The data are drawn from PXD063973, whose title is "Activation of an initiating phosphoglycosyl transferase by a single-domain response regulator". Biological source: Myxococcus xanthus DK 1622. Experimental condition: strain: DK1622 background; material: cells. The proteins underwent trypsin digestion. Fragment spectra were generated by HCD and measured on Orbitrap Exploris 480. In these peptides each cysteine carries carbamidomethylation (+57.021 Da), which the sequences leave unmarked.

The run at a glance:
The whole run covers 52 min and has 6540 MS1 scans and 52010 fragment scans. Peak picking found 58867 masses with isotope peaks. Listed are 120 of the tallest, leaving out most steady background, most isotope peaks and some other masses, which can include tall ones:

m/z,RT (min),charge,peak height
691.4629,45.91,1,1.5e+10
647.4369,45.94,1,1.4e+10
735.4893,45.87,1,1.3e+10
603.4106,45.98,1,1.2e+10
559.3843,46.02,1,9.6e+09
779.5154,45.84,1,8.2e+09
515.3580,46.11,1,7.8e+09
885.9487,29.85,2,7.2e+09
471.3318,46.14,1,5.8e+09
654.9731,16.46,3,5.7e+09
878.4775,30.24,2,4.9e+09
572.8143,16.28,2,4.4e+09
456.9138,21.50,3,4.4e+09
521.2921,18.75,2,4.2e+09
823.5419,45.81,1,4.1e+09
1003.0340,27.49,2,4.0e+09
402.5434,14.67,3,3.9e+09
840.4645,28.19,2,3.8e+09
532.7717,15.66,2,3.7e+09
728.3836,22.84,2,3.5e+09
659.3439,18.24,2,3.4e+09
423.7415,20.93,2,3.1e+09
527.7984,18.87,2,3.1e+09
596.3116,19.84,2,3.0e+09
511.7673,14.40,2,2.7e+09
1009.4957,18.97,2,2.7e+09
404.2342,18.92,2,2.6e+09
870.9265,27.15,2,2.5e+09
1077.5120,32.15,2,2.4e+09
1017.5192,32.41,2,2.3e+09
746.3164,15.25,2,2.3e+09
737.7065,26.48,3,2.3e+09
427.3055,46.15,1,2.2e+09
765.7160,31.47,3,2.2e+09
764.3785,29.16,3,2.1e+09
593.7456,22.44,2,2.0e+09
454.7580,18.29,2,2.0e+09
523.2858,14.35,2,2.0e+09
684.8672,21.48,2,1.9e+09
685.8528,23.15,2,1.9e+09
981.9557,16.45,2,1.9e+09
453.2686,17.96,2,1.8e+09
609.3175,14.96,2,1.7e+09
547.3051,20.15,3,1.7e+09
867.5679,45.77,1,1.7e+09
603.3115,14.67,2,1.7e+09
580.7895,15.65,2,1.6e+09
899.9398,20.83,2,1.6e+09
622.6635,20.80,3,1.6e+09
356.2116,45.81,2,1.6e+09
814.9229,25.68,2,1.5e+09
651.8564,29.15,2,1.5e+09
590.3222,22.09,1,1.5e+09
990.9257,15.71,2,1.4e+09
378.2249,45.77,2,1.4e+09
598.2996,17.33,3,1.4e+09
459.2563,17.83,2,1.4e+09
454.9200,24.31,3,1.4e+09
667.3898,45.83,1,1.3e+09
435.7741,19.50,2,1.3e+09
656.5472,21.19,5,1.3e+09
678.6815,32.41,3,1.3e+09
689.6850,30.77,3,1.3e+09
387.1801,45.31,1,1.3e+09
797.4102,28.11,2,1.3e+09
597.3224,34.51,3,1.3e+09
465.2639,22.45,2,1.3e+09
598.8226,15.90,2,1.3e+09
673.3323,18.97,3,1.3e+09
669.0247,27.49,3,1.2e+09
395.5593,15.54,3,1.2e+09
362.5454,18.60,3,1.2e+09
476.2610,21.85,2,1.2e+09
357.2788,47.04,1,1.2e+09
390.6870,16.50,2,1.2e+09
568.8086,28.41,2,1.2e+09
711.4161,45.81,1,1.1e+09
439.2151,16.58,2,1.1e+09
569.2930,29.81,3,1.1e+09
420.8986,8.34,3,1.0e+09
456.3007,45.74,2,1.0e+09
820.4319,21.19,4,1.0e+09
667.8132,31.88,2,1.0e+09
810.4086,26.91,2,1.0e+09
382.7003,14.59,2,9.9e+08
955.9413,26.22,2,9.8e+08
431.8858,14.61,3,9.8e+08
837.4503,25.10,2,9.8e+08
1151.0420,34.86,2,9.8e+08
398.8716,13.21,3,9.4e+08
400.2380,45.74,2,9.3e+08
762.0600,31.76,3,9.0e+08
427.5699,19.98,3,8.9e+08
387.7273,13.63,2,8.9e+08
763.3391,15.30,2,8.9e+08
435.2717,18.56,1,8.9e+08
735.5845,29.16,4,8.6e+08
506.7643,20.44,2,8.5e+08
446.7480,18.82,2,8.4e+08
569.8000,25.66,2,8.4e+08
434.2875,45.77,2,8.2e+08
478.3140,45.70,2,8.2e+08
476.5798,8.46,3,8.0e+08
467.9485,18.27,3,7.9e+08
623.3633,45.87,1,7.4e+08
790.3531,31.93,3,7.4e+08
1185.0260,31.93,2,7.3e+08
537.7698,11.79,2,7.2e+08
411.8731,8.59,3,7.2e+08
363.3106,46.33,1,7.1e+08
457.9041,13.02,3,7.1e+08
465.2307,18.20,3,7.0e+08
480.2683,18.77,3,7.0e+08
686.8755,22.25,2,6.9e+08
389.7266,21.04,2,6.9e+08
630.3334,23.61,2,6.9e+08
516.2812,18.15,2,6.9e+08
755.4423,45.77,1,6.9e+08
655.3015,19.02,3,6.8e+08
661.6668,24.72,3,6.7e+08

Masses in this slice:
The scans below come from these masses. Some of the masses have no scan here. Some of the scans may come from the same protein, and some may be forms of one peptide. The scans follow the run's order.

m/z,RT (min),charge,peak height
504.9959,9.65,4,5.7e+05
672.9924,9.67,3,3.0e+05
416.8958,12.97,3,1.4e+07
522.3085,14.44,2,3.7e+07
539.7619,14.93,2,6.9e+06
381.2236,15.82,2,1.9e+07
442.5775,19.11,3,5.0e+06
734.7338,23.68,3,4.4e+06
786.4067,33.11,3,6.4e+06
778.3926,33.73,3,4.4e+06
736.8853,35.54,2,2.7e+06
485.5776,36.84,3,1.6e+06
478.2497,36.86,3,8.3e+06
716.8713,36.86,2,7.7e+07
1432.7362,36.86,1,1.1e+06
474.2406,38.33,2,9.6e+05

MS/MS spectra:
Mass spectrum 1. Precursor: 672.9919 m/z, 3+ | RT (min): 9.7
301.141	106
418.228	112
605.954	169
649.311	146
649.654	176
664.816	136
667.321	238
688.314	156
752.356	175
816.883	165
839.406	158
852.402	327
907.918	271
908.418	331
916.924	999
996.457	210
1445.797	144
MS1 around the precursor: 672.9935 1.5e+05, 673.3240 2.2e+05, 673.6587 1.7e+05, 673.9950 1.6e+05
Proposed peptide: ALEAEKHNQSAEQYAAEK
Probability: 90%
Source protein: Uncharacterized protein (MXAN_3234, Q1D7E0)
Explained peaks: y_4 (418.228) | y_17^3 (649.311) | precursor-17^3 (667.321) | y_12^2 (688.314) | y_13^2 (752.356) | y_14^2 (816.883) | y_15^2 (852.402) | y_16-18^2 (907.918) | y_16-17^2 (908.418) | y_16^2 (916.924) | y_9 (996.457)

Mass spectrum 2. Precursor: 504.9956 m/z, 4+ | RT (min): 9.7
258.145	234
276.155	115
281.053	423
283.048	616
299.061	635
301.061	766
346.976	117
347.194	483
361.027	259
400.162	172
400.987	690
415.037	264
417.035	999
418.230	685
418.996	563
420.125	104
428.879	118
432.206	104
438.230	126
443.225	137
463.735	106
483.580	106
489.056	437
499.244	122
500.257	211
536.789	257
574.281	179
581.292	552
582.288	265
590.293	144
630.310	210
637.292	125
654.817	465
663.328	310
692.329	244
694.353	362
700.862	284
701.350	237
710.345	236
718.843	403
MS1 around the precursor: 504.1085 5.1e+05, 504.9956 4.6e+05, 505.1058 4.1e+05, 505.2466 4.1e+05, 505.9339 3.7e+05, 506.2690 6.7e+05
Proposed peptide: ALEAEKHNQSAEQYAAEK
Probability: 90%
Source protein: Uncharacterized protein (MXAN_3234, Q1D7E0)
Explained peaks: y_2-18 (258.145) | y_2 (276.155) | y_3 (347.194) | y_4 (418.230) | b_8-18^2 (438.230) | y_5 (581.292) | b_11^2 (590.293) | b_12^2 (654.817) | y_6-17 (692.329) | b_13^2 (718.843)

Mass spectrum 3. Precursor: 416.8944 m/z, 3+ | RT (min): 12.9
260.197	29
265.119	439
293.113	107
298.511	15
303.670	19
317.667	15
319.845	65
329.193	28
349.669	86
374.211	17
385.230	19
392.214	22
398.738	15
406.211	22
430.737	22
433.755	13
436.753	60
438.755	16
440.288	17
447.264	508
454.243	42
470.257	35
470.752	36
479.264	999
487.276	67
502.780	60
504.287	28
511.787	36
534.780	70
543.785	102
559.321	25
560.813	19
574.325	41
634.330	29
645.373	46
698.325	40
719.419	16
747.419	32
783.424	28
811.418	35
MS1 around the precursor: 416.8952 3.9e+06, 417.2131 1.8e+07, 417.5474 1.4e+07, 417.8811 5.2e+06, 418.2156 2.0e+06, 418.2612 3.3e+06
Proposed peptide: GAFTGAVTSKPGR
Probability: 90%
Source protein: Sigma-54 dependent DNA-binding response regulator (MXAN_3555, Q1D6H5)
Explained peaks: y_3 (329.193) | y_11^3 (374.211) | y_9^2 (436.753) | y_10^2 (487.276) | y_11^2 (560.813) | y_6 (645.373)

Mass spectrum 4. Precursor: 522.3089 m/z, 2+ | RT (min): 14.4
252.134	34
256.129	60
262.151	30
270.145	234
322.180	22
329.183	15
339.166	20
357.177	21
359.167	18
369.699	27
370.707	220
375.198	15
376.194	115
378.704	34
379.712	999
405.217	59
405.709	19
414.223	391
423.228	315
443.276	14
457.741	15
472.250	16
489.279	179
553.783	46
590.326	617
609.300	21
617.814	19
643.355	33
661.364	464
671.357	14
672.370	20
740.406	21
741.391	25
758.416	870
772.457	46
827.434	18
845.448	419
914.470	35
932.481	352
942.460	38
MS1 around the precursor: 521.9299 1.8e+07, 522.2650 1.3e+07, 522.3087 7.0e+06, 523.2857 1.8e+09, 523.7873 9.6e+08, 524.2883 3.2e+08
Proposed peptide: TGLTELKGPK
Probability: 60%
Other candidates: anything else - 40%
Source protein: Uncharacterized protein (MXAN_2433, Q1D9M0), if the peptide is right
Explained peaks: y_8^2 (443.276) | y_7 (772.457)
Likely co-fragmented peptide: LSSPATLNSR, charge 2, m/z 523.29; its peaks: y_2 (262.151) | y_3 (376.194) | y_4 (489.279) | y_5 (590.326) | y_6 (661.364) | y_7 (758.416) | y_8 (845.448) | y_9 (932.481)

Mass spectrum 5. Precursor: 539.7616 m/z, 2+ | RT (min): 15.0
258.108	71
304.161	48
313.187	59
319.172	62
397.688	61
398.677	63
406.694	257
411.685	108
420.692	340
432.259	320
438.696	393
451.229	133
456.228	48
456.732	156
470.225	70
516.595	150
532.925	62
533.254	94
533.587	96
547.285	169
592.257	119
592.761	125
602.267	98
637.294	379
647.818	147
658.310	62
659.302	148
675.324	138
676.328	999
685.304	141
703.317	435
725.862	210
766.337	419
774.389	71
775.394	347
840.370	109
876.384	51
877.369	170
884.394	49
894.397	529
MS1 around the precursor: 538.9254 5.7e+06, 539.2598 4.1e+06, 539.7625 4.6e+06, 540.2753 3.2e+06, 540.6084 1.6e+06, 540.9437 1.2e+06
Proposed peptide: AIQEGEFER
Probability: 50%
Other candidates: ALQEGEFER - 50%
Mass alone cannot separate the I and L versions.
Source protein: Sigma-54 dependent DNA-binding response regulator (MXAN_3555, Q1D6H5)
Explained peaks for the first candidate: y_2 (304.161) | b_3 (313.187) | y_7-18^2 (438.696) | y_3 (451.229) | y_5 (637.294) | y_6 (766.337) | y_7-18 (876.384) | y_7-17 (877.369) | y_7 (894.397)
Likely co-fragmented peptide: RDWSGTHVEDLGSR, charge 3, m/z 538.93; its peaks: y_3 (319.172) | y_4 (432.259) | y_5 (547.285) | b_5 (602.267) | y_6 (676.328) | b_6 (703.317) | y_7 (775.394) | b_7 (840.370)

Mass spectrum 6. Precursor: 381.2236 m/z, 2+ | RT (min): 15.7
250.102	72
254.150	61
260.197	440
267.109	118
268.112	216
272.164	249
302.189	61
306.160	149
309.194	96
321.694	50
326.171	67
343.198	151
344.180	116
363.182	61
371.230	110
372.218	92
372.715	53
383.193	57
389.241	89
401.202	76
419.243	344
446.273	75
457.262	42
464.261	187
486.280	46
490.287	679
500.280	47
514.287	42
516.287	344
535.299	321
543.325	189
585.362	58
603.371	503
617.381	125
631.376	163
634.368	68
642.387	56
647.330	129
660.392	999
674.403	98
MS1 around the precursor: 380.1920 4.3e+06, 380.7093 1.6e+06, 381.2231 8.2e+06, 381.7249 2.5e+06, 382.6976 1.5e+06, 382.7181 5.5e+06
Proposed peptide: TGLTELK
Probability: 99%
Source protein: Uncharacterized protein (MXAN_2433, Q1D9M0)
Explained peaks: b_3-18 (254.150) | y_2 (260.197) | y_5^2 (302.189) | y_6-18^2 (321.694) | internal LTE-18 (326.171) | internal LTE (344.180) | y_3-18 (371.230) | precursor-18^2 (372.218) | precursor-17^2 (372.715) | y_3 (389.241) | internal GLTE (401.202) | internal LTEL (457.262) | y_4 (490.287) | y_5-18 (585.362) | y_5 (603.371) | y_6-18 (642.387) | y_6 (660.392)

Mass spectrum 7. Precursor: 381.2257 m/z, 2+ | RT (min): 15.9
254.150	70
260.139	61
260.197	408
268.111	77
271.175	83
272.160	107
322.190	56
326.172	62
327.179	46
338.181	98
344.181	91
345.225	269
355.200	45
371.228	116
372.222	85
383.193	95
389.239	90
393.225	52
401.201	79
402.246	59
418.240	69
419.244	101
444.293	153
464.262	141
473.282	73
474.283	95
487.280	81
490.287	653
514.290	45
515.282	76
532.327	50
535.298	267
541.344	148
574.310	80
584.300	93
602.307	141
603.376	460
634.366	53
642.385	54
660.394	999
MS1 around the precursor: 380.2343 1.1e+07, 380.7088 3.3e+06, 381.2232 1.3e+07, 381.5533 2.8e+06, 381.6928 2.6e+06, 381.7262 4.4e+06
Same precursor as scan 6 and at about the same time. Recurring here: that scan's y_2, y_3, y_4, y_5 and y_6.
Proposed peptide: TGLTELK
Probability: 90%
Source protein: Uncharacterized protein (MXAN_2433, Q1D9M0)
Explained peaks: b_3-18 (254.150) | y_2 (260.197) | b_3 (272.160) | y_6-17^2 (322.190) | internal LTE-18 (326.172) | internal LTE (344.181) | b_4-18 (355.200) | y_3-18 (371.228) | precursor-18^2 (372.222) | y_3 (389.239) | internal GLTE (401.201) | y_4 (490.287) | y_5 (603.376) | y_6-18 (642.385) | y_6 (660.394)
Likely co-fragmented peptide: LRGGMSPVIGR, charge 3, m/z 381.55; its peaks: y_3 (345.225) | y_4 (444.293) | y_5 (541.344) | b_6 (602.307)

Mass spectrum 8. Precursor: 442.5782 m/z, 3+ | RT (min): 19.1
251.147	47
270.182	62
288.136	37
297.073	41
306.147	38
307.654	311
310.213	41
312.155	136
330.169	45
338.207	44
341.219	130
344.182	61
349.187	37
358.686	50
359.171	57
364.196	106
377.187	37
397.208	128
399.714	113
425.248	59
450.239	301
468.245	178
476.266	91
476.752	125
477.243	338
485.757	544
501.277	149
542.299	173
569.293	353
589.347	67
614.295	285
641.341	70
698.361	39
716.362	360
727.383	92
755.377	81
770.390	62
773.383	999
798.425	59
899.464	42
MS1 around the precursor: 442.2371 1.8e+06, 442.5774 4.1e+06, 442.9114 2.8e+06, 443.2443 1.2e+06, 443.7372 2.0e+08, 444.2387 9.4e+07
Proposed peptide: ELIATALHGASSR
Probability: 99%
Source protein: Sigma-54 dependent DNA-binding response regulator (MXAN_3555, Q1D6H5)
Explained peaks: y_6^2 (307.654) | b_3-18 (338.207) | y_3 (349.187) | y_7^2 (364.196) | y_8^2 (399.714) | b_8^2 (425.248) | y_9^2 (450.239) | y_10-18^2 (476.752) | y_5 (477.243) | y_10^2 (485.757) | y_11^2 (542.299) | y_6 (614.295) | y_7 (727.383) | y_8 (798.425) | y_9 (899.464)

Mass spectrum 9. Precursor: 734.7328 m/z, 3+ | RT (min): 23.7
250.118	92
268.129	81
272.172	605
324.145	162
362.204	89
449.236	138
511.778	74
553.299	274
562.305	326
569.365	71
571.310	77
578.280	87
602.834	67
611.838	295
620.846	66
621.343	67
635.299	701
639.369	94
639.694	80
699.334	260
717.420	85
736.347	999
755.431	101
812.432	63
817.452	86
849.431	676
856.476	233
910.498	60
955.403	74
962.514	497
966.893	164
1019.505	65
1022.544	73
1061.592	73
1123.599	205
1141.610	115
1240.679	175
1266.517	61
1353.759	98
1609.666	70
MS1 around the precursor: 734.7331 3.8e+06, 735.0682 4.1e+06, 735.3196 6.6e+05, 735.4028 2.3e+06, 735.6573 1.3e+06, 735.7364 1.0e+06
Proposed peptide: IIDKVADTPSTVLITGESGTGK
Probability: 99%
Source protein: Sigma-54 dependent DNA-binding response regulator (MXAN_3555, Q1D6H5)
Explained peaks: y_4 (362.204) | y_5 (449.236) | b_10-18^2 (511.778) | b_11-18^2 (562.305) | b_5 (569.365) | b_11^2 (571.310) | y_6 (578.280) | b_12-18^2 (611.838) | b_12^2 (620.846) | b_12^2 iso1 (621.343) | y_7 (635.299) | y_8 (736.347) | b_7 (755.431) | y_9 (849.431) | b_8 (856.476) | y_10 (962.514) | b_10-18 (1022.544) | y_11 (1061.592) | b_11-18 (1123.599) | b_11 (1141.610) | b_12 (1240.679) | b_13 (1353.759)

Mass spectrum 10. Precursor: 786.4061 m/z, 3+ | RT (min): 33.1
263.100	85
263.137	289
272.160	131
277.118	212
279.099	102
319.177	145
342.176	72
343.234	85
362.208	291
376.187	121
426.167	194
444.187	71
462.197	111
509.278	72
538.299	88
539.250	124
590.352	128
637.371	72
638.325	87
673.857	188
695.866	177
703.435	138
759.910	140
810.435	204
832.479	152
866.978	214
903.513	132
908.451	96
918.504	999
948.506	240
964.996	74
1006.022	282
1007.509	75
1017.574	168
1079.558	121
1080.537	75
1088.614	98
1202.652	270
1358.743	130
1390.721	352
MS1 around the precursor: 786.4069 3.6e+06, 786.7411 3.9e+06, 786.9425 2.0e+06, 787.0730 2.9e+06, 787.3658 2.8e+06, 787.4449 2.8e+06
Proposed peptide: AGAFDYITKPFDQAELSSVVAK
Probability: 99%
Source protein: Sigma-54 dependent DNA-binding response regulator (MXAN_3555, Q1D6H5)
Explained peaks: internal ITK (343.234) | internal FDY (426.167) | b_5-18 (444.187) | b_5 (462.197) | internal FDYI (539.250) | y_6 (590.352) | y_13^2 (695.866) | y_7 (703.435) | y_14^2 (759.910) | y_15^2 (810.435) | y_8 (832.479) | y_16^2 (866.978) | y_9 (903.513) | y_17^2 (948.506) | y_18^2 (1006.022) | y_19^2 (1079.558) | y_13 (1390.721)
Likely co-fragmented peptide: TIGVNAVPTFVLGER, charge 2, m/z 786.94; its peaks: b_3 (272.160) | y_8 (918.504) | y_9 (1017.574) | y_10 (1088.614) | y_11 (1202.652) | y_13 (1358.743)

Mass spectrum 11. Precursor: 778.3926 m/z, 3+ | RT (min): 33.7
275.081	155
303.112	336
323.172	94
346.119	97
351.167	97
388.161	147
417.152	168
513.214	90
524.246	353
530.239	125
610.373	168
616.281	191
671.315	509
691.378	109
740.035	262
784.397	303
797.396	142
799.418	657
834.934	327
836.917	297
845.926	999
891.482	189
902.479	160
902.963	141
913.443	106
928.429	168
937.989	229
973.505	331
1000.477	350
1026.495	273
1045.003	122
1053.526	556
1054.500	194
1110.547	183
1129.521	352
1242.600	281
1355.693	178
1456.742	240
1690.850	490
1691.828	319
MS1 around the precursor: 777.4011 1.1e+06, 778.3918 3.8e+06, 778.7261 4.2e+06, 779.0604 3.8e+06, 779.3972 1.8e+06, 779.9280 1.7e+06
Proposed peptide: INCAAIPHTLLESELFGYER
Probability: 99%
Source protein: Sigma-54 dependent DNA-binding response regulator (MXAN_3555, Q1D6H5)
Explained peaks: internal NC (275.081) | internal CAA (303.112) | internal NCA (346.119) | b_3 (388.161) | b_5-17 (513.214) | y_4 (524.246) | b_5 (530.239) | y_5 (671.315) | internal PHTLLE (691.378) | y_6 (784.397) | y_13^2 (797.396) | y_14-18^2 (836.917) | y_14^2 (845.926) | y_15^2 (902.479) | y_7 (913.443) | y_16^2 (937.989) | y_17^2 (973.505) | y_8 (1000.477) | y_18-17^2 (1045.003) | y_18^2 (1053.526) | y_19^2 (1110.547) | y_9 (1129.521) | y_10 (1242.600) | y_11 (1355.693) | y_12 (1456.742) | y_14 (1690.850)

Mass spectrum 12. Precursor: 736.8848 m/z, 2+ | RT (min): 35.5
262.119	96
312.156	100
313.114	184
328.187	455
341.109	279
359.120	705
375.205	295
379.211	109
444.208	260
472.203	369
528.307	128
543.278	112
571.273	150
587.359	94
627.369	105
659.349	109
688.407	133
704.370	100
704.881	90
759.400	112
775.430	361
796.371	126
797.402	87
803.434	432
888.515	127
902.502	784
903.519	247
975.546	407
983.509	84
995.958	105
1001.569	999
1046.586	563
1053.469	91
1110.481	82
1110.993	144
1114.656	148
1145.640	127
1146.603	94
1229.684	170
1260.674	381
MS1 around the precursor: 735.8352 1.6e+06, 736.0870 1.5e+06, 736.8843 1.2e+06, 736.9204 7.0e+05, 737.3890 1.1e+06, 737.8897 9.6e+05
Proposed peptide: N(deam)GADIVVTDLVMPK
Probability: 95%
Source protein: Sigma-54 dependent DNA-binding response regulator (MXAN_3555, Q1D6H5)
Explained peaks: internal DIV (328.187) | b_4-18 (341.109) | b_4 (359.120) | y_3 (375.205) | a_5 (444.208) | b_5 (472.203) | a_6 (543.278) | b_6 (571.273) | y_5 (587.359) | y_7 (803.434) | y_8 (902.502) | y_9 (1001.569) | y_10 (1114.656) | y_11 (1229.684)

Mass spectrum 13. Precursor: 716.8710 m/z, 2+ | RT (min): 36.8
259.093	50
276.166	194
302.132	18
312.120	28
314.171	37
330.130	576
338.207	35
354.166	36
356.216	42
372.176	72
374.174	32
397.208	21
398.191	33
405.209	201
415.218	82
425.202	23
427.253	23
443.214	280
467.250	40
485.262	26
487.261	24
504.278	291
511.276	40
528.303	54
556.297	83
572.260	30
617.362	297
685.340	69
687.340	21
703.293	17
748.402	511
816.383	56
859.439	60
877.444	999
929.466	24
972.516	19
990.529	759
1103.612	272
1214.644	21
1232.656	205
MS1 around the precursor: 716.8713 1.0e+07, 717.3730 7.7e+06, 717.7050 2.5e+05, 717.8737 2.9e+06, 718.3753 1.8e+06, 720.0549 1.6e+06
Proposed peptide: AEELLEMLVETR
Probability: 99%
Source protein: Uncharacterized protein (MXAN_2433, Q1D9M0)
Explained peaks: internal EE (259.093) | y_2 (276.166) | a_3 (302.132) | b_3-18 (312.120) | b_3 (330.130) | internal ELL-18 (338.207) | internal EEL-18 (354.166) | internal ELL (356.216) | internal EEL (372.176) | internal LEM (374.174) | y_3 (405.209) | a_4 (415.218) | b_4-18 (425.202) | b_4 (443.214) | internal EELL (485.262) | internal LLEM (487.261) | y_4 (504.278) | a_5 (528.303) | b_5 (556.297) | y_5 (617.362) | b_6 (685.340) | y_6 (748.402) | b_7 (816.383) | y_7-18 (859.439) | y_7 (877.444) | b_8 (929.466) | y_8-18 (972.516) | y_8 (990.529) | y_9 (1103.612) | y_10-18 (1214.644) | y_10 (1232.656)

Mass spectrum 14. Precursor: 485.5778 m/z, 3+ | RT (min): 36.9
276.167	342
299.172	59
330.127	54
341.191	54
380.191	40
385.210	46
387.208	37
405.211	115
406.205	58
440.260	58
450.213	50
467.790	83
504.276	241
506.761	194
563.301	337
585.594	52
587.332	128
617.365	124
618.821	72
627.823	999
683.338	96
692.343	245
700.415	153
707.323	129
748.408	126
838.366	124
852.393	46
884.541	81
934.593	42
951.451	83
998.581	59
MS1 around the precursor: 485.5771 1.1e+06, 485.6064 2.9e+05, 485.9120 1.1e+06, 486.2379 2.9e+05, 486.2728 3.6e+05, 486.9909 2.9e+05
Relative to scan 13, this peptide measures about 21.98 Da heavier. The peaks in common include that scan's b_3, y_2, y_3, y_4, y_5 and y_6. Moved by the same mass: that scan's b_6 to 707.323, b_7 to 838.366, b_8 to 951.451.
Proposed peptide: AEELLEMLVETR, carrying a sodium ion in place of a proton (+21.982 Da) at an undetermined site
Probability: 90%
Source protein: Uncharacterized protein (MXAN_2433, Q1D9M0)
Explained peaks: y_2 (276.167) | b_3 (330.127) | y_3 (405.211) | y_7^2 (450.213) | y_4 (504.276) | y_8^2 (506.761) | y_9^2 (563.301) | y_5 (617.365) | y_10-18^2 (618.821) | y_10^2 (627.823) | y_11-18^2 (683.338) | y_11^2 (692.343) | b_6 (707.323) | y_6 (748.408) | b_7 (838.366) | b_8 (951.451)

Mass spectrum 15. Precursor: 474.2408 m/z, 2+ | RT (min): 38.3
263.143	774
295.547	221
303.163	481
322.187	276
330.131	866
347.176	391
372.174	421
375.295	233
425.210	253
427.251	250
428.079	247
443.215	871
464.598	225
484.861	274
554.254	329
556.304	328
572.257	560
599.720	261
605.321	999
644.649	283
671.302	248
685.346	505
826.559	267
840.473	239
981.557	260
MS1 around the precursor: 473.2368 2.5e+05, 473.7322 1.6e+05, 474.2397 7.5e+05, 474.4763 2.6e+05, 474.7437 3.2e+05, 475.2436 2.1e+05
Compared with scan 13, this peptide measures about 485.26 Da lighter. Shared peaks include scan 13's b_3, b_4, b_5 and b_6. Shifted by that mass: scan 13's y_6 to 263.143 (y_2 here).
Proposed peptide: AEELLEML
Probability: 95%
Source protein: Uncharacterized protein (MXAN_2433, Q1D9M0)
Explained peaks: y_2 (263.143) | b_3 (330.131) | b_4-18 (425.210) | b_4 (443.215) | b_5 (556.304) | b_6 (685.346)

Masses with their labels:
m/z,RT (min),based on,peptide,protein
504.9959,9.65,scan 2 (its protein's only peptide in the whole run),ALEAEKHNQSAEQYAAEK,Uncharacterized protein (Q1D7E0) (rests on one peptide)
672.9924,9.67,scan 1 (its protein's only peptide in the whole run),ALEAEKHNQSAEQYAAEK,Uncharacterized protein (Q1D7E0) (rests on one peptide)
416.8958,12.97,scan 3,GAFTGAVTSKPGR,Sigma-54 dependent DNA-binding response regulator (Q1D6H5)
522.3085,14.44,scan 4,TGLTELKGPK (uncertain),"Uncharacterized protein (Q1D9M0), if the peptide is right"
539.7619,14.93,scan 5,AIQEGEFER (I or L uncertain),Sigma-54 dependent DNA-binding response regulator (Q1D6H5)
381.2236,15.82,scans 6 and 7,TGLTELK,Uncharacterized protein (Q1D9M0)
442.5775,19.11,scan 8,ELIATALHGASSR,Sigma-54 dependent DNA-binding response regulator (Q1D6H5)
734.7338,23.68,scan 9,IIDKVADTPSTVLITGESGTGK,Sigma-54 dependent DNA-binding response regulator (Q1D6H5)
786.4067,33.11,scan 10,AGAFDYITKPFDQAELSSVVAK,Sigma-54 dependent DNA-binding response regulator (Q1D6H5)
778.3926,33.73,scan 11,INCAAIPHTLLESELFGYER,Sigma-54 dependent DNA-binding response regulator (Q1D6H5)
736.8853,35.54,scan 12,N(deam)GADIVVTDLVMPK,Sigma-54 dependent DNA-binding response regulator (Q1D6H5)
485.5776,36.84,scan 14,"AEELLEMLVETR plus a sodium ion in place of a proton (+21.982 Da), site not determined",Uncharacterized protein (Q1D9M0)
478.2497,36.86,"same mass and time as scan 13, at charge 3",AEELLEMLVETR,Uncharacterized protein (Q1D9M0)
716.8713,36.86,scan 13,AEELLEMLVETR,Uncharacterized protein (Q1D9M0)
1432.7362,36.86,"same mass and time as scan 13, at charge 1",AEELLEMLVETR,Uncharacterized protein (Q1D9M0)
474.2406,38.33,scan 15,AEELLEML,Uncharacterized protein (Q1D9M0)

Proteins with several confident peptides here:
- Scans 3, 5, 8, 9, 10, 11 and 12: 7 peptides of Sigma-54 dependent DNA-binding response regulator (MXAN_3555, Q1D6H5). These scans cover residues 44-57, 94-115, 150-184, 192-224 and 252-260 of its 474 residues.
- Scans 6, 7, 13, 14 and 15: 3 peptides of Uncharacterized protein (MXAN_2433, Q1D9M0). These scans cover residues 52-58 and 75-86 of its 100 residues. Scan 4 may belong here too.